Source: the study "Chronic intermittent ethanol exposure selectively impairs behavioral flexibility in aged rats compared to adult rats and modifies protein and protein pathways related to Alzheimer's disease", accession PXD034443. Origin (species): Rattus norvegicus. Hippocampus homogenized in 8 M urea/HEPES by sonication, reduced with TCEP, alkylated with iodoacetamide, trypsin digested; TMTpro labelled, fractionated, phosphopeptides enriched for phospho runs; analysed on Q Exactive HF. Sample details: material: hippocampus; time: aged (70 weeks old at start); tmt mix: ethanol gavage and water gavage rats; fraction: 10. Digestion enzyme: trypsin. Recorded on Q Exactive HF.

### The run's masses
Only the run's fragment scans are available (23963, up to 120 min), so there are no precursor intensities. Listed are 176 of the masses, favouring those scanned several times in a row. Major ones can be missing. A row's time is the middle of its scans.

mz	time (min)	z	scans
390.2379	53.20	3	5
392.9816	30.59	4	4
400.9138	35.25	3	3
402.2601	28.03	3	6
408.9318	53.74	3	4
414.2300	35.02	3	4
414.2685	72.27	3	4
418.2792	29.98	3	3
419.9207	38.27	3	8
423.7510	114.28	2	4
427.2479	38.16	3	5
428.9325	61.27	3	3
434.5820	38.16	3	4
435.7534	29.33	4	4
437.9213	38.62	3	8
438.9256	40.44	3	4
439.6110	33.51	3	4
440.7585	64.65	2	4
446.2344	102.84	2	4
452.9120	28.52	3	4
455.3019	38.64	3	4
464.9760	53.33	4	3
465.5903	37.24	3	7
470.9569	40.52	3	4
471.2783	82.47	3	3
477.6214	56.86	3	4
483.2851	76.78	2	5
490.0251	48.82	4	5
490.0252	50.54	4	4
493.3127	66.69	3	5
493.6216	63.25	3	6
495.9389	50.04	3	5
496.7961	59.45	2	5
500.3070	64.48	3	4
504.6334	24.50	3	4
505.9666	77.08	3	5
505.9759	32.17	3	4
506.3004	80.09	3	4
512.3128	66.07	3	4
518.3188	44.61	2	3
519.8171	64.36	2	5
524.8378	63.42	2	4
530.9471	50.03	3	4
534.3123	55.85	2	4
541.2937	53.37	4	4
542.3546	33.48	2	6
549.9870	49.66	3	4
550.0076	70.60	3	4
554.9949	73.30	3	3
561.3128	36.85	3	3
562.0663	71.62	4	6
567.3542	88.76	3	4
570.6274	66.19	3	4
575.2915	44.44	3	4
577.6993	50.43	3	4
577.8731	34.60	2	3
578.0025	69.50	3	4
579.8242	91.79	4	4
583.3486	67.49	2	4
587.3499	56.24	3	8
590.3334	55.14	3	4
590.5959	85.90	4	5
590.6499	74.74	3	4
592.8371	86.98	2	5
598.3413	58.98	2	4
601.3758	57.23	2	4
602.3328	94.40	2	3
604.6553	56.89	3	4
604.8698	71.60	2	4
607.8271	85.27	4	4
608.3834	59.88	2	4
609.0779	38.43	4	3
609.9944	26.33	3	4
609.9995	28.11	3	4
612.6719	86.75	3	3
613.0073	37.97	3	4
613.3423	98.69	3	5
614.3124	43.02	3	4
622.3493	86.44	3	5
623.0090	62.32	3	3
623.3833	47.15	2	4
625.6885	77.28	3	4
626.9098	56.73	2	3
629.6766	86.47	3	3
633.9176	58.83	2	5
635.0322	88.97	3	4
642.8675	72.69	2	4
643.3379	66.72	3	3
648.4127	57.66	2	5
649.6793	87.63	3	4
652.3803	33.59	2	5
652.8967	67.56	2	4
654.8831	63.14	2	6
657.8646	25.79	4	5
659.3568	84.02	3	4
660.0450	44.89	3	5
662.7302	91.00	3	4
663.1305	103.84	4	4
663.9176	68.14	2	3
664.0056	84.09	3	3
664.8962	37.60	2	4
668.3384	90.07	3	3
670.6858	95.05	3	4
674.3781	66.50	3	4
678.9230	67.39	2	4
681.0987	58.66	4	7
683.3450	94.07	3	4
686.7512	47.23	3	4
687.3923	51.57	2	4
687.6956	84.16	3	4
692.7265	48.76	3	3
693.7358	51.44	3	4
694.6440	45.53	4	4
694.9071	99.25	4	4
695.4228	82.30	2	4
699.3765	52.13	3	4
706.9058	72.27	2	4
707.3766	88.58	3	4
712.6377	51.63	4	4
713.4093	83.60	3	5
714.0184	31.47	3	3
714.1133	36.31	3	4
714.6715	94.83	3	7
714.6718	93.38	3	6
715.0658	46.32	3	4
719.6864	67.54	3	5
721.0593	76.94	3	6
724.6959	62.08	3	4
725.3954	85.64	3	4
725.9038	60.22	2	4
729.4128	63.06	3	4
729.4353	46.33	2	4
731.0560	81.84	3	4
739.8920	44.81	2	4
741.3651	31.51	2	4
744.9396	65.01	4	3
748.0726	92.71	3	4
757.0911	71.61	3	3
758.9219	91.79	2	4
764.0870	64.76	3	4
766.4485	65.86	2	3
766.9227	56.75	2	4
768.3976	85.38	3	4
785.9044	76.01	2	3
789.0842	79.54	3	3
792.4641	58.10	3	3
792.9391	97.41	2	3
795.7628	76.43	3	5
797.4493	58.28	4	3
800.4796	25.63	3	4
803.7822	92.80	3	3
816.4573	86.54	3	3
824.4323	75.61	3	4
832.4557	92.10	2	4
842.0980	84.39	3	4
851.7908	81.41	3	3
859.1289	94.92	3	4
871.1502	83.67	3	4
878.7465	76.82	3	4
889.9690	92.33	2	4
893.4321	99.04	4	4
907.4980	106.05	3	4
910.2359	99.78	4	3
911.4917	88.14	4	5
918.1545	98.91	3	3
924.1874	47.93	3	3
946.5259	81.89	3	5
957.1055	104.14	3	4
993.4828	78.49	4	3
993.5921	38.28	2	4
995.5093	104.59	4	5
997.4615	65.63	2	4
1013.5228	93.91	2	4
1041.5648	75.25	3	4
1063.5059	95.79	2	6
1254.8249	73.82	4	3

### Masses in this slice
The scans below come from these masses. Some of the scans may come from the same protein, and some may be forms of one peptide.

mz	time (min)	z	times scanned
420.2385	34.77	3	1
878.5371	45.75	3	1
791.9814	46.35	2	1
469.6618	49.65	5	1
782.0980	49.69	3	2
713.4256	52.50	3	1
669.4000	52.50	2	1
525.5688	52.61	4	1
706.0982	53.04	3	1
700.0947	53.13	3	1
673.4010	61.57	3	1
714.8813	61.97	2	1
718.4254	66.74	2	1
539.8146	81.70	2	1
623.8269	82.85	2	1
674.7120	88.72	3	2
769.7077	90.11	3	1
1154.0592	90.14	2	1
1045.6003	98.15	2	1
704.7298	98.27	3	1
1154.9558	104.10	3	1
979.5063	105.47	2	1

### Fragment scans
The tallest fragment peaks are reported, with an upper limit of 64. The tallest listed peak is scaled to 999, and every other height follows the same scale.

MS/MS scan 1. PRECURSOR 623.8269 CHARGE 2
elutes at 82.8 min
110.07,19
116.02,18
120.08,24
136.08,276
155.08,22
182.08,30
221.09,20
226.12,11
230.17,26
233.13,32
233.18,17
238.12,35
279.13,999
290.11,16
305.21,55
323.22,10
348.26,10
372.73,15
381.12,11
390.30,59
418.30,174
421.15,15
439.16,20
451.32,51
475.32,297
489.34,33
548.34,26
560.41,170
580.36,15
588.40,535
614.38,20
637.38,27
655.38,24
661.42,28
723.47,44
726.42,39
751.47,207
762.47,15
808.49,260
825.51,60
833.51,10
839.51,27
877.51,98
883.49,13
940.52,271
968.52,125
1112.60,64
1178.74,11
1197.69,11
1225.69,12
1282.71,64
Proposed sequence: [TMTpro]-LGIYGC[Carbamidomethyl]PY, confident
Matched peaks: y1 at 182.08, y2 at 279.13, y3 at 439.16, b1 at 418.30, b2 at 475.32, b3 at 588.40, b4 at 751.47, b5 at 808.49, b6 at 968.52, y3-H2O at 421.15, a1 at 390.30, a3 at 560.41, a4 at 723.47, a6 at 940.52, int(YG) at 221.09, int(YGC[Carbamidomethyl]) at 381.12, imm Y at 136.08, whole tag at 305.21

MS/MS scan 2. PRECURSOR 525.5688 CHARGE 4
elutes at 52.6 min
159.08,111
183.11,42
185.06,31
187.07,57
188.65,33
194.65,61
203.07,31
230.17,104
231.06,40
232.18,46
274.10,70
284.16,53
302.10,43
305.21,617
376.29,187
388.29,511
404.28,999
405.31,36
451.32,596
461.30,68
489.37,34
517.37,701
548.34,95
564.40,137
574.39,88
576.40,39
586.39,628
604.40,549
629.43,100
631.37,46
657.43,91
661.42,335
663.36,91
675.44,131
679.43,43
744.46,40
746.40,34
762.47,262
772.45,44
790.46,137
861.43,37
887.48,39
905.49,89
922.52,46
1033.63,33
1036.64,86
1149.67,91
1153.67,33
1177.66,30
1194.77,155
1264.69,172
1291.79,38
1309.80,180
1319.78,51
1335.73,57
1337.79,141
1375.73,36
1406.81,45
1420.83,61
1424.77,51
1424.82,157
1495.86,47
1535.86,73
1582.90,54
Proposed sequence: [TMTpro]-VLSADDK[TMTpro]TN[Ammonia-loss]IK[TMTpro], leaning
Matched peaks: y1 at 451.32, y2 at 564.40, y3 at 661.42, y4 at 762.47, y5 at 1194.77, y6 at 1309.80, y7 at 1424.82, y8 at 1495.86, y9 at 1582.90, b1 at 404.28, b2 at 517.37, b3 at 604.40, b4 at 675.44, b5 at 790.46, b6 at 905.49, b7 at 1337.79, b9 at 1535.86, y4-H2O at 744.46, y6-H2O at 1291.79, y7-H2O at 1406.81, b3-H2O at 586.39, b4-H2O at 657.43, b5-H2O at 772.45, b6-H2O at 887.48, b7-H2O at 1319.78, b8-H2O at 1420.83, a1 at 376.29, a2 at 489.37, a3 at 576.40, int(SA) at 159.08, int(AD) at 187.07, int(DD-CO) at 203.07, int(DD) at 231.06, int(SAD) at 274.10, int(ADD) at 302.10, int(DK[TMTpro]) at 548.34, int(K[TMTpro]TN[Ammonia-loss]) at 631.37, int(DDK[TMTpro]) at 663.36, int(DK[TMTpro]TN[Ammonia-loss]) at 746.40, whole tag at 305.21

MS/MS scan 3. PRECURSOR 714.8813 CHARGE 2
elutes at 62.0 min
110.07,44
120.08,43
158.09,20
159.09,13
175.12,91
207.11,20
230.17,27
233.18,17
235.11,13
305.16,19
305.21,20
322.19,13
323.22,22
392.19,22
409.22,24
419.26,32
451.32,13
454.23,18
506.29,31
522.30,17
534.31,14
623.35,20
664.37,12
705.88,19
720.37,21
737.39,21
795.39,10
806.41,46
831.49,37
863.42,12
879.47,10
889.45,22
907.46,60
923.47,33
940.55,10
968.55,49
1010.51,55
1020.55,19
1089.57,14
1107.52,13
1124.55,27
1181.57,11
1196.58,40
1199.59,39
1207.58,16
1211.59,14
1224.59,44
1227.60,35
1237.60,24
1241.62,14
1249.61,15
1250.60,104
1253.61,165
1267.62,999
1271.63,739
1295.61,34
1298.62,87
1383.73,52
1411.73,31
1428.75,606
Proposed sequence: [TMTpro]-NSWNTISFR, confident
Matched peaks: y1 at 175.12, y2 at 322.19, y3 at 409.22, y4 at 522.30, y5 at 623.35, y6 at 737.39, y7 at 923.47, y8 at 1010.51, b1 at 419.26, b2 at 506.29, b4 at 806.41, b5 at 907.46, b6 at 1020.55, y1-NH3 at 158.09, y2-NH3 at 305.16, y3-NH3 at 392.19, y6-NH3 at 720.37, b5-H2O at 889.45, b7-H2O at 1089.57, a3 at 664.37, a5 at 879.47, precursor-H2O²⁺ at 705.88, precursor at 1428.75, imm F at 120.08, imm W at 159.09, whole tag at 305.21

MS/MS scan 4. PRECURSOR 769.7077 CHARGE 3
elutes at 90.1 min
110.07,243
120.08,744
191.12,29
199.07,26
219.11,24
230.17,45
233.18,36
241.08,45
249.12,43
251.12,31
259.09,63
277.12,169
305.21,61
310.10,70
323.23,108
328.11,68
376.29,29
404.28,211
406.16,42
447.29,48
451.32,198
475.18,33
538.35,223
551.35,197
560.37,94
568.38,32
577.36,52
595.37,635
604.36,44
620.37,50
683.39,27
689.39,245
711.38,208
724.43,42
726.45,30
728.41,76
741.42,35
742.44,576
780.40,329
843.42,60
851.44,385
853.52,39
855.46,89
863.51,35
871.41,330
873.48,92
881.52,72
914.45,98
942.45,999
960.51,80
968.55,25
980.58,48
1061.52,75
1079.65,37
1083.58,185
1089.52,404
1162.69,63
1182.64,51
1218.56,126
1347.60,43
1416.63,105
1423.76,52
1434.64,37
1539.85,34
Proposed sequence: [TMTpro]-VFC[Carbamidomethyl]C[Carbamidomethyl]AFEESMFGSK[TMTpro], confident
Matched peaks: y1 at 451.32, y2 at 538.35, y3 at 595.37, y4 at 742.44, y5 at 873.48, y6 at 960.51, b1 at 404.28, b2 at 551.35, b3 at 711.38, b4 at 871.41, b5 at 942.45, b6 at 1089.52, b7 at 1218.56, b8 at 1347.60, b9 at 1434.64, y3-H2O at 577.36, y4-H2O at 724.43, y5-H2O at 855.46, b9-H2O at 1416.63, a1 at 376.29, a3 at 683.39, a4 at 843.42, a5 at 914.45, a6 at 1061.52, int(AF-CO) at 191.12, int(AF) at 219.11, int(EE-H2O) at 241.08, int(FE-CO) at 249.12, int(EE) at 259.09, int(FE) at 277.12, int(FEE) at 406.16, imm F at 120.08, whole tag at 305.21

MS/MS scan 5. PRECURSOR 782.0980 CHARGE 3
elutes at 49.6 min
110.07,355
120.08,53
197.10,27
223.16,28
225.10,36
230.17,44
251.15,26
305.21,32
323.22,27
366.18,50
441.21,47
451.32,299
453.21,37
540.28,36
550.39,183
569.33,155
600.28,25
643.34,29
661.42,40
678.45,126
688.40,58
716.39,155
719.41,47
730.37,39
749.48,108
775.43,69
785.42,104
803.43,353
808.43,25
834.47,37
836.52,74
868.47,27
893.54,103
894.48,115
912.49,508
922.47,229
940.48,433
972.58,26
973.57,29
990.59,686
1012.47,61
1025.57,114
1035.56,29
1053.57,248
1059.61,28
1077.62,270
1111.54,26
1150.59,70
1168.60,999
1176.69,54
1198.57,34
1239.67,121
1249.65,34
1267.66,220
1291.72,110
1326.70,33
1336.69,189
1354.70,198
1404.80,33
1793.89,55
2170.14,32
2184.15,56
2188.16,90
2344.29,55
Proposed sequence: [TMTpro]-TYFSHIDVSPGSAQVK[TMTpro], confident
Matched peaks: y1 at 451.32, y2 at 550.39, y3 at 678.45, y4 at 749.48, y5 at 836.52, y6 at 893.54, y7 at 990.59, y8 at 1077.62, y9 at 1176.69, y10 at 1291.72, y11 at 1404.80, b2 at 569.33, b3 at 716.39, b4 at 803.43, b5 at 940.48, b6 at 1053.57, b7 at 1168.60, b8 at 1267.66, b9 at 1354.70, y3-NH3 at 661.42, y7-H2O at 972.58, y7-NH3 at 973.57, y8-H2O at 1059.61, b4-H2O at 785.42, b5-H2O at 922.47, b6-H2O at 1035.56, b7-H2O at 1150.59, b8-H2O at 1249.65, b9-H2O at 1336.69, a3 at 688.40, a4 at 775.43, a5 at 912.49, a6 at 1025.57, a8 at 1239.67, a9 at 1326.70, precursor at 2344.29, int(SH-CO) at 197.10, int(HI-CO) at 223.16, int(SH) at 225.10, int(HI) at 251.15, int(HID) at 366.18, int(PGSAQ) at 441.21, int(SHID) at 453.21, int(PGSAQV) at 540.28, imm H at 110.07, imm F at 120.08, whole tag at 305.21

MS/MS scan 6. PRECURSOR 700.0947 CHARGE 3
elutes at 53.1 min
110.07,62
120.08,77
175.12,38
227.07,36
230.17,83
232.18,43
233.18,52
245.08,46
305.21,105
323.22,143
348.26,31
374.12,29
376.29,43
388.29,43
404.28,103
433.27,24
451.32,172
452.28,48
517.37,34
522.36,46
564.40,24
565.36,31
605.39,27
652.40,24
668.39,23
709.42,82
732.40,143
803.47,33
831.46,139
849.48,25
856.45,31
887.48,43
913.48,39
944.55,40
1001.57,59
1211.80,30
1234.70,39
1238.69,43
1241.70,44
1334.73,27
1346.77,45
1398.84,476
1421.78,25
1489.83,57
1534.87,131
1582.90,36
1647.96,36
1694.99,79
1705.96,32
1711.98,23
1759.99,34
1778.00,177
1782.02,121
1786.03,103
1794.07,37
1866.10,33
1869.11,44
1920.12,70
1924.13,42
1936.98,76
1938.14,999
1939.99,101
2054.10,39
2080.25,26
Proposed sequence: [TMTpro]-VLS[Dehydrated]ADDK[TMTpro]TNIK[TMTpro], doubtful / [TMTpro]-VLSAD[Dehydrated]DK[TMTpro]TNIK[TMTpro], doubtful / [TMTpro]-VLSADD[Dehydrated]K[TMTpro]TNIK[TMTpro], doubtful
Matched peaks (first sequence): y1 at 451.32, y2 at 564.40, y5 at 1211.80, y10 at 1694.99, b1 at 404.28, b2 at 517.37, b6 at 887.48, b9 at 1534.87, b10 at 1647.96, a1 at 376.29, whole tag at 305.21

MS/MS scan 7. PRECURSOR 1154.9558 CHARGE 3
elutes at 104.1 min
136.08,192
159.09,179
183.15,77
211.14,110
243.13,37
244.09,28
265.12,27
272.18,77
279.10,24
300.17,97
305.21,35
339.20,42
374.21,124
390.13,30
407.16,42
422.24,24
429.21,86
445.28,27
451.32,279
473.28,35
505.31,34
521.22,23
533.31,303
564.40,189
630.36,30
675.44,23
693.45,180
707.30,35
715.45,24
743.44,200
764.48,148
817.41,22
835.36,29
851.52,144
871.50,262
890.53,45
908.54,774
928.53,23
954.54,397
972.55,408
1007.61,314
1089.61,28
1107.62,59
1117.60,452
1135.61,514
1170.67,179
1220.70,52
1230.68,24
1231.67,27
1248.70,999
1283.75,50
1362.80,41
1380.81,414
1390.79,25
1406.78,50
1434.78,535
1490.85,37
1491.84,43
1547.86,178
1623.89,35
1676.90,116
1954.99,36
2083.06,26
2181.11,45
Proposed sequence: [TMTpro]-PMPLQTYIWLEYDQPLYVGSAELK[TMTpro], confident
Matched peaks: y1 at 451.32, y2 at 564.40, y3 at 693.45, y4 at 764.48, y5 at 851.52, y6 at 908.54, y7 at 1007.61, y8 at 1170.67, y9 at 1283.75, y10 at 1380.81, y12 at 1623.89, b2 at 533.31, b3 at 630.36, b4 at 743.44, b5 at 871.50, b6 at 972.55, b7 at 1135.61, b8 at 1248.70, b9 at 1434.78, b10 at 1547.86, b11 at 1676.90, b13 at 1954.99, b14 at 2083.06, y3-H2O at 675.44, y6-H2O at 890.53, y10-H2O at 1362.80, y11-H2O at 1490.85, y11-NH3 at 1491.84, b6-H2O at 954.54, b7-H2O at 1117.60, b8-H2O at 1230.68, b8-NH3 at 1231.67, a2 at 505.31, a4 at 715.45, a7 at 1107.62, a8 at 1220.70, a9 at 1406.78, int(PL-CO) at 183.15, int(PL) at 211.14, int(LE) at 243.13, int(DQ) at 244.09, int(TY) at 265.12, int(IW-CO) at 272.18, int(YD) at 279.10, int(IW) at 300.17, int(PLQ) at 339.20, int(PLY) at 374.21, int(YDQ) at 407.16, int(WLE) at 429.21, int(PLYV) at 473.28, int(LEYD) at 521.22, imm Y at 136.08, imm W at 159.09, whole tag at 305.21

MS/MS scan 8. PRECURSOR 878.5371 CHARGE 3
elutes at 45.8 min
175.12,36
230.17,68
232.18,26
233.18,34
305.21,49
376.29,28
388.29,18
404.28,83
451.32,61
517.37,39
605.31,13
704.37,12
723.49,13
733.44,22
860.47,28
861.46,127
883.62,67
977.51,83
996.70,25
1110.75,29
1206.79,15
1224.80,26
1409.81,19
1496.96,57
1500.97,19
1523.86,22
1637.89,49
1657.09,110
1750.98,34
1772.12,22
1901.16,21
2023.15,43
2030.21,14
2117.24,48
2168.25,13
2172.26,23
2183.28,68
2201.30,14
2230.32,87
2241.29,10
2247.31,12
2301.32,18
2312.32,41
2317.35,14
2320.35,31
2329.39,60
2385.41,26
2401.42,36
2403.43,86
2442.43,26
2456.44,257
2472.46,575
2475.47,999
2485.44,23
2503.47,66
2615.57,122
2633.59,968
Proposed sequence: [TMTpro]-VLSEEDK[TMTpro]NNIK[TMTpro]K[TMTpro], confident
Matched peaks: y1 at 451.32, y2 at 883.62, y3 at 996.70, y4 at 1110.75, y5 at 1224.80, y6 at 1657.09, y7 at 1772.12, y8 at 1901.16, y9 at 2030.21, y10 at 2117.24, y11 at 2230.32, b1 at 404.28, b2 at 517.37, b4 at 733.44, b6 at 977.51, b7 at 1409.81, b8 at 1523.86, b9 at 1637.89, b10 at 1750.98, b11 at 2183.28, a1 at 376.29, precursor at 2633.59, whole tag at 305.21

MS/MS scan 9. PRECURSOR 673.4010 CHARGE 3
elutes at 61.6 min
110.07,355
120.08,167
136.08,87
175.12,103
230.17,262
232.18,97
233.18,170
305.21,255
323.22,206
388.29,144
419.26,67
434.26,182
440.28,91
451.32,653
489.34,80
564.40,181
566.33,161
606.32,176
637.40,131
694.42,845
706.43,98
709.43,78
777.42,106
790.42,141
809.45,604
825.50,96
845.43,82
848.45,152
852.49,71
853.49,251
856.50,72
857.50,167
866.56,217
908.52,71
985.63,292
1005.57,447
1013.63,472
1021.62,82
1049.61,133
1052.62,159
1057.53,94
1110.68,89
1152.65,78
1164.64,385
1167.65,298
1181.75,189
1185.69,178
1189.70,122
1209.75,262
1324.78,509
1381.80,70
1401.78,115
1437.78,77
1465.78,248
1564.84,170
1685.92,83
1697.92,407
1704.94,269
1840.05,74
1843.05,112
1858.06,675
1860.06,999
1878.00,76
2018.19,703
Proposed sequence: [TMTpro]-EK[TMTpro]FPVN[Deamidated]GWK[TMTpro], confident
Matched peaks: y1 at 451.32, y2 at 637.40, y3 at 694.42, y4 at 809.45, y5 at 908.52, y6 at 1005.57, y7 at 1152.65, b1 at 434.26, b2 at 866.56, b3 at 1013.63, b4 at 1110.68, b5 at 1209.75, b6 at 1324.78, b7 at 1381.80, a3 at 985.63, a5 at 1181.75, precursor at 2018.19, imm F at 120.08, whole tag at 305.21

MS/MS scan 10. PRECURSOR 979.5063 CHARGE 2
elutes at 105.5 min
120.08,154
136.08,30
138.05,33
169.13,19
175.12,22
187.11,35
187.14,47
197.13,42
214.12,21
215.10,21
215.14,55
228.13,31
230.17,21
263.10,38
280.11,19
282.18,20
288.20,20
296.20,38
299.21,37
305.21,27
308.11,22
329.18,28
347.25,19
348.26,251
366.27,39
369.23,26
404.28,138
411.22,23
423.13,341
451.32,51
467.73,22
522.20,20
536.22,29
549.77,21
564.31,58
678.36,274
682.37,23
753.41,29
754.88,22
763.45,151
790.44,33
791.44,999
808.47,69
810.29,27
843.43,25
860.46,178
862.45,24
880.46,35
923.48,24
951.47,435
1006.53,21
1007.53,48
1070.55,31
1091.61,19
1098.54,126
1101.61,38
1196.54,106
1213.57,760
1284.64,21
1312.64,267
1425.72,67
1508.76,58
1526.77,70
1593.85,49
Proposed sequence: [TMTpro]-VC[Carbamidomethyl]NIC[Carbamidomethyl]FDVLTLGGVS, confident
Matched peaks: b1 at 404.28, b2 at 564.31, b3 at 678.36, b4 at 791.44, b5 at 951.47, b6 at 1098.54, b7 at 1213.57, b8 at 1312.64, b9 at 1425.72, b10 at 1526.77, y2-H2O at 187.11, b7-NH3 at 1196.54, b10-H2O at 1508.76, a4 at 763.45, a5 at 923.48, a6 at 1070.55, a8 at 1284.64, int(LT-CO) at 187.14, int(LT-H2O) at 197.13, int(GGV) at 214.12, int(DV) at 215.10, int(LT) at 215.14, int(NI) at 228.13, int(FD) at 263.10, int(C[Carbamidomethyl]F-CO) at 280.11, int(C[Carbamidomethyl]F) at 308.11, int(TLGG) at 329.18, int(C[Carbamidomethyl]FD) at 423.13, int(C[Carbamidomethyl]FDV) at 522.20, int(IC[Carbamidomethyl]FD) at 536.22, imm F at 120.08, whole tag at 305.21

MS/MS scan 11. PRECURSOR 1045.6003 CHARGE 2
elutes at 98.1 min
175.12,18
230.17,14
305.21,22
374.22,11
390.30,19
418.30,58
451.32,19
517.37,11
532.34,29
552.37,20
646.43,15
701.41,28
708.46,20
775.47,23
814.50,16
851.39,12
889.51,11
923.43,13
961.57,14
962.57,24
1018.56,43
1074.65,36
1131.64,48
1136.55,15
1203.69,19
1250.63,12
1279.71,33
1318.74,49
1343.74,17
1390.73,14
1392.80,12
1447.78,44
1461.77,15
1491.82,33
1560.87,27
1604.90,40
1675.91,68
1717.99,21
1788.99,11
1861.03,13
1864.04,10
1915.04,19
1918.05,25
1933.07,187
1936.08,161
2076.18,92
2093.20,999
Proposed sequence: [TMTpro]-LNLENEIFIGGLVGAAR, fairly confident
Matched peaks: y1 at 175.12, y4 at 374.22, b1 at 418.30, b2 at 532.34, a1 at 390.30, whole tag at 305.21
Likely co-fragmented peptide: [TMTpro]-LVWQQSSQEAPVMVITLASDASSQTR, charge 3, m/z 1046.21; its peaks: b2 at 517.37, y8 at 851.39, y11 at 1136.55, b9 at 1390.73, b10 at 1461.77

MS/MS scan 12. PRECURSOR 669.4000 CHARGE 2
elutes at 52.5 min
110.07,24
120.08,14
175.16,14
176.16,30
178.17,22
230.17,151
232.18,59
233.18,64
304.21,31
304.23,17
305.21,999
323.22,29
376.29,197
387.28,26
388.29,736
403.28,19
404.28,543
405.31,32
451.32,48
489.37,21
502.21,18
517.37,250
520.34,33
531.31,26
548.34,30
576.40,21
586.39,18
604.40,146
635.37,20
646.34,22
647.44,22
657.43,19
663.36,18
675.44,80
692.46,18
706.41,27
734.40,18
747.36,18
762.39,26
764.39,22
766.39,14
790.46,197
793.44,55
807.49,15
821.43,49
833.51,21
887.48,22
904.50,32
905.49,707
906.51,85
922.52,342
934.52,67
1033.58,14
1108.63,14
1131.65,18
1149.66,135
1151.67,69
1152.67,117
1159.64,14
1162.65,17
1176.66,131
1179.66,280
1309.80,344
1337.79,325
Proposed sequence: [TMTpro]-VLSADD[Dehydrated]K[TMTpro], fairly confident
Matched peaks: y1 at 451.32, y2 at 548.34, y3 at 663.36, y4 at 734.40, y5 at 821.43, y6 at 934.52, b1 at 404.28, b2 at 517.37, b3 at 604.40, b4 at 675.44, b5 at 790.46, b6 at 887.48, y2-NH3 at 531.31, y3-NH3 at 646.34, b3-H2O at 586.39, b4-H2O at 657.43, a1 at 376.29, a2 at 489.37, a3 at 576.40, a4 at 647.44, precursor at 1337.79, whole tag at 305.21

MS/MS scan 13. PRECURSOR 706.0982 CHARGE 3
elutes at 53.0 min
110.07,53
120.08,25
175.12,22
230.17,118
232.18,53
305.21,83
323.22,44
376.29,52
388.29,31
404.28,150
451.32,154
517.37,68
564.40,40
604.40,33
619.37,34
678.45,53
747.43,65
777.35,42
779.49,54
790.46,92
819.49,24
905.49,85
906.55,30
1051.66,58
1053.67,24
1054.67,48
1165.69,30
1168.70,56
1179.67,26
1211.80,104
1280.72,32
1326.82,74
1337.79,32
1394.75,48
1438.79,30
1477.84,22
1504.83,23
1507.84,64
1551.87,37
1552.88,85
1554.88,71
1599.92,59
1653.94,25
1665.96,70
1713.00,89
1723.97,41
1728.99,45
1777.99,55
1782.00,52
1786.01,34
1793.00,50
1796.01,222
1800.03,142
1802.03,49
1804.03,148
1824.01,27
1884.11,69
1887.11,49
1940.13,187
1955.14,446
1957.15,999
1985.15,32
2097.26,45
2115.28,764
Compared with scan 12, the neutral mass is about 778.49 Da heavier. Recurring here: scan 12's b1, b2, b3, b5 and y1. Shifted by that mass: scan 12's b6 to 1665.96 (b10 here), y2 to 1326.82 (y6 here), y5 to 1599.92 (y9 here), y6 to 1713.00 (y10 here).
Proposed sequence: [TMTpro]-VLSADDK[TMTpro]TNIK[TMTpro], confident
Matched peaks: y1 at 451.32, y2 at 564.40, y3 at 678.45, y4 at 779.49, y5 at 1211.80, y6 at 1326.82, y9 at 1599.92, y10 at 1713.00, b1 at 404.28, b2 at 517.37, b3 at 604.40, b5 at 790.46, b6 at 905.49, b7 at 1337.79, b9 at 1552.88, b10 at 1665.96, a1 at 376.29, whole tag at 305.21

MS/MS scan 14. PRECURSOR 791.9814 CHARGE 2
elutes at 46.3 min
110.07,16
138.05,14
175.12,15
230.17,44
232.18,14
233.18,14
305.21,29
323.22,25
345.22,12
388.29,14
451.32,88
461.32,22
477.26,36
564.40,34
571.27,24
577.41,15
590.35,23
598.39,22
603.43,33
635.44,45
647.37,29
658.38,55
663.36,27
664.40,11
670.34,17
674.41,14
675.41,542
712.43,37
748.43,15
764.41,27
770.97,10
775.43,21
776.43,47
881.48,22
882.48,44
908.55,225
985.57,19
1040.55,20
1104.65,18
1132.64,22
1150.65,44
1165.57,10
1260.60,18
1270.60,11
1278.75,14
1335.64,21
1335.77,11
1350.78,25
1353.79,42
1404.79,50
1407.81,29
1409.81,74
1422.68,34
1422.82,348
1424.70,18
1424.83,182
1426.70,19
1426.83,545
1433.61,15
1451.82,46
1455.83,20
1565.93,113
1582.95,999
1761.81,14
Proposed sequence: [TMTpro]-RVDPVNFK[TMTpro], fairly confident
Matched peaks: y1 at 451.32, y2 at 598.39, y3 at 712.43, y5 at 908.55, b1 at 461.32, b3 at 675.41, b6 at 985.57, b7 at 1132.64, b3-NH3 at 658.38, a7 at 1104.65, precursor at 1582.95, whole tag at 305.21

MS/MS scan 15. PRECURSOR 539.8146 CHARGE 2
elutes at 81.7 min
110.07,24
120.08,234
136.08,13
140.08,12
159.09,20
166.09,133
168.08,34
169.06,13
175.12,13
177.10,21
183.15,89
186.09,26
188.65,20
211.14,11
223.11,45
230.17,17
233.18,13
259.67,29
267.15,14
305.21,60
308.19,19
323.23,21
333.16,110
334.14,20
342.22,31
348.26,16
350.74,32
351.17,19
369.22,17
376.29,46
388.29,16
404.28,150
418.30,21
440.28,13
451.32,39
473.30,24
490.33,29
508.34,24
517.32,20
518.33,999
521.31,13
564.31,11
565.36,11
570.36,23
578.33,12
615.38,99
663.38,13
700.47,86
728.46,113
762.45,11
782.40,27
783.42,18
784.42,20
Proposed sequence: [TMTpro]-VNPIQGF, confident
Matched peaks: y1 at 166.09, y2 at 223.11, y3 at 351.17, b1 at 404.28, b2 at 518.33, b3 at 615.38, b4 at 728.46, y3-H2O at 333.16, y3-NH3 at 334.14, a1 at 376.29, a2 at 490.33, a4 at 700.47, int(PI-CO) at 183.15, int(QG) at 186.09, int(PI) at 211.14, imm F at 120.08, whole tag at 305.21

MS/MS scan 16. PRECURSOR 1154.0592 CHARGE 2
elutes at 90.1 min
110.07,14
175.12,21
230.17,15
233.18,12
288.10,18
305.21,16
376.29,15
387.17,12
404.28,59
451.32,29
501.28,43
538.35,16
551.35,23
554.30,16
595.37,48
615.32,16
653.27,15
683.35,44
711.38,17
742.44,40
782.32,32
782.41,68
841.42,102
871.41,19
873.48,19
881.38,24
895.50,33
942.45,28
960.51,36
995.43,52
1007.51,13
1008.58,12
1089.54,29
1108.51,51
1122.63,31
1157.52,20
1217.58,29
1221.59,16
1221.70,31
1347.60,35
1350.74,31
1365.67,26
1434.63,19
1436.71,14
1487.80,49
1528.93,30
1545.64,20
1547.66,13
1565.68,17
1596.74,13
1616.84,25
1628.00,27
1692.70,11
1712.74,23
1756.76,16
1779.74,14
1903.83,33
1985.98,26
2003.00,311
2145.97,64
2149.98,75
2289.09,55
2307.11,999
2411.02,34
Same neutral mass as scan 4, at another charge and at about the same time. Recurring here: scan 4's b8, b9, y1, y2, y3, y4, y5 and y6.
Proposed sequence: [TMTpro]-VFC[Carbamidomethyl]C[Carbamidomethyl]AFEESMFGSK[TMTpro], confident
Matched peaks: y1 at 451.32, y2 at 538.35, y3 at 595.37, y4 at 742.44, y5 at 873.48, y6 at 960.51, y9 at 1365.67, y10 at 1436.71, y11 at 1596.74, y12 at 1756.76, y13 at 1903.83, b1 at 404.28, b2 at 551.35, b3 at 711.38, b4 at 871.41, b5 at 942.45, b8 at 1347.60, b9 at 1434.63, b10 at 1565.68, b11 at 1712.74, b10-H2O at 1547.66, a1 at 376.29, precursor at 2307.11, whole tag at 305.21

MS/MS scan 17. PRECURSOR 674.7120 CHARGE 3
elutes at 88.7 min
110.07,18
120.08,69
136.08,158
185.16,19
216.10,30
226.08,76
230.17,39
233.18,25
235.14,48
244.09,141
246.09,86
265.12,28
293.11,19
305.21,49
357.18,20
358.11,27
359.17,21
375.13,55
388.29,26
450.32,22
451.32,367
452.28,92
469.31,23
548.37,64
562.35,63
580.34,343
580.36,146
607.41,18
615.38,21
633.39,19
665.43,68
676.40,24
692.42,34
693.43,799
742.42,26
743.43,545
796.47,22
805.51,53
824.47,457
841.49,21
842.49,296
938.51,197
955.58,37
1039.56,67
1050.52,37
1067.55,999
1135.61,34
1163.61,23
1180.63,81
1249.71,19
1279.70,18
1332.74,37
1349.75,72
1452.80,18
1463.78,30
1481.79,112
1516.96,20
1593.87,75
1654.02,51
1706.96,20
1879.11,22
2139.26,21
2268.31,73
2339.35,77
Proposed sequence: [TMTpro]-FQIMNEIVYEK[TMTpro], confident
Matched peaks: y1 at 451.32, y2 at 580.36, y3 at 743.43, y4 at 842.49, y5 at 955.58, b1 at 452.28, b2 at 580.34, b3 at 693.43, b4 at 824.47, b5 at 938.51, b6 at 1067.55, b7 at 1180.63, b8 at 1279.70, y2-H2O at 562.35, b3-NH3 at 676.40, b6-NH3 at 1050.52, b7-NH3 at 1163.61, a3 at 665.43, a4 at 796.47, a6 at 1039.56, int(NE-CO) at 216.10, int(NE-H2O) at 226.08, int(NE) at 244.09, int(MN) at 246.09, int(YE-CO) at 265.12, int(YE) at 293.11, int(NEI) at 357.18, int(IMN) at 359.17, int(MNE) at 375.13, imm F at 120.08, imm Y at 136.08, whole tag at 305.21

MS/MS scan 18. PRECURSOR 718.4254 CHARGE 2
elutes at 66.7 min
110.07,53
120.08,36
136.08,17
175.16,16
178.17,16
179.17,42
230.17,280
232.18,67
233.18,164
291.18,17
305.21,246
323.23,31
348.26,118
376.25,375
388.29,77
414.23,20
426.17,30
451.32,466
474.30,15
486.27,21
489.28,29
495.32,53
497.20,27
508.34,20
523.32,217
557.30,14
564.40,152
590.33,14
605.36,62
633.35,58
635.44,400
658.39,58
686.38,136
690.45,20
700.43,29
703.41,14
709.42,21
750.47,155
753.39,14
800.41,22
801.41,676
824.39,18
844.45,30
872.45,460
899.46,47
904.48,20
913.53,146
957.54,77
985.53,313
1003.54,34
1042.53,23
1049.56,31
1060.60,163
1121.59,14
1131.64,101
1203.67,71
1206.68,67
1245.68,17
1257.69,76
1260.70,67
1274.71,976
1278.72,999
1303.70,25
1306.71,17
Proposed sequence: [TMTpro]-AFYDAIK[TMTpro], confident
Matched peaks: y1 at 451.32, y2 at 564.40, y3 at 635.44, y4 at 750.47, y5 at 913.53, y6 at 1060.60, b1 at 376.25, b2 at 523.32, b3 at 686.38, b4 at 801.41, b5 at 872.45, b6 at 985.53, a1 at 348.26, a2 at 495.32, a3 at 658.39, a5 at 844.45, a6 at 957.54, precursor-H2O²⁺ at 709.42, int(FYD) at 426.17, int(FYDA) at 497.20, imm F at 120.08, imm Y at 136.08, whole tag at 305.21

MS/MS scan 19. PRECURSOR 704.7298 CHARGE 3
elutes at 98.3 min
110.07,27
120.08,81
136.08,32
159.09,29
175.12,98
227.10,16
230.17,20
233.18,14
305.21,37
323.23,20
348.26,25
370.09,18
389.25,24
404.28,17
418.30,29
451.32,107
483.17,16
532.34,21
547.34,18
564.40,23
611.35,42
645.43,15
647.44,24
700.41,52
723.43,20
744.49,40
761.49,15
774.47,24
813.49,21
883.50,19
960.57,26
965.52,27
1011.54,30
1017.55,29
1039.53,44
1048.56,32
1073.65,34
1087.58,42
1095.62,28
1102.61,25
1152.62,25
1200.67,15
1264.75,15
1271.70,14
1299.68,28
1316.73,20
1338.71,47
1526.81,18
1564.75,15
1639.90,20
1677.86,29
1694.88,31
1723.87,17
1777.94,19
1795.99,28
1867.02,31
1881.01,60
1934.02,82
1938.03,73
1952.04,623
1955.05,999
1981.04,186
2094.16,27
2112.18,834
Against scan 11, the neutral mass is about 21.98 Da heavier. Recurring here: scan 11's b1, b2 and y1.
Proposed sequence: [TMTpro]-LNLENEIFIGGLVGAAR, carrying a sodium ion in place of a proton (+21.982 Da) at an undetermined site, fairly confident
Matched peaks: y1 at 175.12, y8 at 700.41, y9 at 813.49, y10 at 960.57, y11 at 1073.65, y13 at 1338.71, y16 at 1694.88, b1 at 418.30, b2 at 532.34, b3 at 645.43, b4 at 774.47, b6 at 1039.53, b7 at 1152.62, b8 at 1299.68, b11 at 1526.81, b12 at 1639.90, b14 at 1795.99, b15 at 1867.02, y16-NH3 at 1677.86, a6 at 1011.54, a8 at 1271.70, precursor at 2112.18, imm F at 120.08, whole tag at 305.21

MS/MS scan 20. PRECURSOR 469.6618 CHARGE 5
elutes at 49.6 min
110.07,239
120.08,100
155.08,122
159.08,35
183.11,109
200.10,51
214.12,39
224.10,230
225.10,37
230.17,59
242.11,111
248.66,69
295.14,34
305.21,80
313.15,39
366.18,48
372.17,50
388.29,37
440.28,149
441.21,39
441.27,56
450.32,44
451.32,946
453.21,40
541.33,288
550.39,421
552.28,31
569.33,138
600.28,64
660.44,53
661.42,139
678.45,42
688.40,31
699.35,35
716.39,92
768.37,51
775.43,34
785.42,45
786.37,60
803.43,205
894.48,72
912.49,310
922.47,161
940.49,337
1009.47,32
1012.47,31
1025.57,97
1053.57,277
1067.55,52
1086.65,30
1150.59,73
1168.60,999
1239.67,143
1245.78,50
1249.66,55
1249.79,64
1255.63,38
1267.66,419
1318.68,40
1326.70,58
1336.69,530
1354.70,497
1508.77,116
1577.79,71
Same neutral mass as scan 5, in a different charge state and at about the same time. The peaks in common include that scan's b5, b6, b7, b8, b9, y1, y2 and y3.
Proposed sequence: [TMTpro]-TYFSHIDVSPGSAQVK[TMTpro], confident
Matched peaks: y1 at 451.32, y2 at 550.39, y3 at 678.45, b2 at 569.33, b3 at 716.39, b4 at 803.43, b5 at 940.49, b6 at 1053.57, b7 at 1168.60, b8 at 1267.66, b9 at 1354.70, b11 at 1508.77, y3-H2O at 660.44, y3-NH3 at 661.42, b4-H2O at 785.42, b5-H2O at 922.47, b7-H2O at 1150.59, b8-H2O at 1249.66, b9-H2O at 1336.69, b12-H2O at 1577.79, a2 at 541.33, a3 at 688.40, a4 at 775.43, a5 at 912.49, a6 at 1025.57, a8 at 1239.67, a9 at 1326.70, int(PG) at 155.08, int(SA) at 159.08, int(AQ) at 200.10, int(SPG-H2O) at 224.10, int(SH) at 225.10, int(SPG) at 242.11, int(PGSA) at 313.15, int(HID) at 366.18, int(FSH) at 372.17, int(PGSAQ) at 441.21, int(SHID) at 453.21, imm H at 110.07, imm F at 120.08, whole tag at 305.21

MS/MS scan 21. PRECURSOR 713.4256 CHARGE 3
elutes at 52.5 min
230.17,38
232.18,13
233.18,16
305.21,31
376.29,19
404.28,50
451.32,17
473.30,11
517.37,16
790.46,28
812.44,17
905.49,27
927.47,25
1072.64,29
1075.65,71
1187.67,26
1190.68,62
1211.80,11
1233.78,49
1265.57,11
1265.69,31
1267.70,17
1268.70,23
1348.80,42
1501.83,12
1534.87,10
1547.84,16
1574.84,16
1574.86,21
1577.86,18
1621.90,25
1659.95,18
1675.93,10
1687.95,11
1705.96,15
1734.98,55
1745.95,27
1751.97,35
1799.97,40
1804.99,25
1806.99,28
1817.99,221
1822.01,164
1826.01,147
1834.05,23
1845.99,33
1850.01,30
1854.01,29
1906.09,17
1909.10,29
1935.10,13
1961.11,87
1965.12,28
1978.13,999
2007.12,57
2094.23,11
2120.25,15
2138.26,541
Proposed sequence: [TMTpro]-VLSADDK[TMTpro]TNIK[TMTpro] plus a sodium ion in place of a proton (+21.982 Da), site not determined, tentative
Matched peaks: y1 at 451.32, y5 at 1211.80, y8 at 1534.87, y9 at 1621.90, y10 at 1734.98, b1 at 404.28, b2 at 517.37, b5 at 812.44, b6 at 927.47, b9 at 1574.86, b10 at 1687.95, a1 at 376.29, a10 at 1659.95, precursor at 2138.26, whole tag at 305.21

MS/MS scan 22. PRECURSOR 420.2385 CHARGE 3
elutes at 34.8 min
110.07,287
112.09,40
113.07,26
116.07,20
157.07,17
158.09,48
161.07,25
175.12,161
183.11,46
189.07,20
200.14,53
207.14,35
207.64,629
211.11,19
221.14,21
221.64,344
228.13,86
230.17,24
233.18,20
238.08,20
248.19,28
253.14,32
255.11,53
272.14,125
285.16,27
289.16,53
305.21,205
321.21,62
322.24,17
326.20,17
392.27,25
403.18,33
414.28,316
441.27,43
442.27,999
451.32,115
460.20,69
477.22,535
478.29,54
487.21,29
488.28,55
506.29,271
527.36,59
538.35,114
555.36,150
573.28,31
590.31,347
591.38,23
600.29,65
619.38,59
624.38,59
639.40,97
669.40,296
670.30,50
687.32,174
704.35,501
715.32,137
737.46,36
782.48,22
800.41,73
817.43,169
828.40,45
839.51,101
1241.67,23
Proposed sequence: [TMTpro]-HLNLGMNR, confident
Matched peaks: y1 at 175.12, y2 at 289.16, y4 at 477.22, y5 at 590.31, y6 at 704.35, y7 at 817.43, b1 at 442.27, b1²⁺ at 221.64, b2 at 555.36, b3 at 669.40, b4 at 782.48, b5 at 839.51, y1-NH3 at 158.09, y2-NH3 at 272.14, y3-NH3 at 403.18, y4-NH3 at 460.20, y5-NH3 at 573.28, y6-NH3 at 687.32, y7-NH3 at 800.41, b3-H2O²⁺ at 326.20, a1 at 414.28, a2 at 527.36, int(GM-CO) at 161.07, int(GM) at 189.07, int(LN-CO) at 200.14, int(LN) at 228.13, int(NLG) at 285.16, imm H at 110.07, imm R-NH3 at 112.09, whole tag at 305.21

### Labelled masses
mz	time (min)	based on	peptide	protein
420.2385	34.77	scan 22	[TMTpro]-HLNLGMNR	Rsu1
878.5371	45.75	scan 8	[TMTpro]-VLSEEDK[TMTpro]NNIK[TMTpro]K[TMTpro]	a variant or close relative of Hba1
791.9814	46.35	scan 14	[TMTpro]-RVDPVNFK[TMTpro]	Hba1 (or a close relative)
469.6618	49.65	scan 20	[TMTpro]-TYFSHIDVSPGSAQVK[TMTpro]	Hba1 (or a close relative)
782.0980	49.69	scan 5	[TMTpro]-TYFSHIDVSPGSAQVK[TMTpro]	Hba1 (or a close relative)
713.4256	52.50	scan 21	[TMTpro]-VLSADDK[TMTpro]TNIK[TMTpro] with a sodium ion in place of a proton (+21.982 Da) (unlocalised) (only a guess)	Hba1 (or a close relative), if the peptide is right
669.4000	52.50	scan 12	[TMTpro]-VLSADD[Dehydrated]K[TMTpro]	Hba1 (or a close relative)
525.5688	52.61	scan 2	[TMTpro]-VLSADDK[TMTpro]TN[Ammonia-loss]IK[TMTpro] (uncertain)	Hba1 (or a close relative), if the peptide is right
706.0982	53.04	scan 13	[TMTpro]-VLSADDK[TMTpro]TNIK[TMTpro]	Hba1 (or a close relative)
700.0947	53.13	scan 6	[TMTpro]-VLS[Dehydrated]ADDK[TMTpro]TNIK[TMTpro] (only a guess)	Hba1 (or a close relative), if the peptide is right
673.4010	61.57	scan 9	[TMTpro]-EK[TMTpro]FPVN[Deamidated]GWK[TMTpro]	Mtmr1
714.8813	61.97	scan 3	[TMTpro]-NSWNTISFR	Cntnap1
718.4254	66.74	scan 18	[TMTpro]-AFYDAIK[TMTpro]	Gabbr2
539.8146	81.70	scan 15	[TMTpro]-VNPIQGF	Cox4i1
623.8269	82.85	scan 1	[TMTpro]-LGIYGC[Carbamidomethyl]PY	Cntnap1
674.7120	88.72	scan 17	[TMTpro]-FQIMNEIVYEK[TMTpro]	Snrnp200
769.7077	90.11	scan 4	[TMTpro]-VFC[Carbamidomethyl]C[Carbamidomethyl]AFEESMFGSK[TMTpro]	Gabbr2
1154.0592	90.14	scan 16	[TMTpro]-VFC[Carbamidomethyl]C[Carbamidomethyl]AFEESMFGSK[TMTpro]	Gabbr2
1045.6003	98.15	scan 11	[TMTpro]-LNLENEIFIGGLVGAAR	Cntnap1
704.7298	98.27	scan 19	[TMTpro]-LNLENEIFIGGLVGAAR, carrying a sodium ion in place of a proton (+21.982 Da) at an undetermined site	Cntnap1
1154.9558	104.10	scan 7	[TMTpro]-PMPLQTYIWLEYDQPLYVGSAELK[TMTpro]	Cntnap1
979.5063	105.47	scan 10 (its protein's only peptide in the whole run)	[TMTpro]-VC[Carbamidomethyl]NIC[Carbamidomethyl]FDVLTLGGVS	Ankfy1 (rests on one peptide)

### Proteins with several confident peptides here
- Scans 1, 3, 7, 11 and 19: 4 peptides of Contactin-associated protein 1 (Cntnap1, P97846). These scans cover residues 164-171, 296-312, 784-792 and 901-924 of its 1381 residues.
- Scans 4, 16 and 18: 2 peptides of Gamma-aminobutyric acid type B receptor subunit 2 (Gabbr2, O88871). These scans cover residues 115-121 and 262-275 of its 940 residues.
- Scans 5, 8, 12, 13, 14 and 20: 5 peptides of Hemoglobin subunit alpha-1/2 (Hba1, P01946) or of its close relatives. Scans 2, 6 and 21 may belong here too.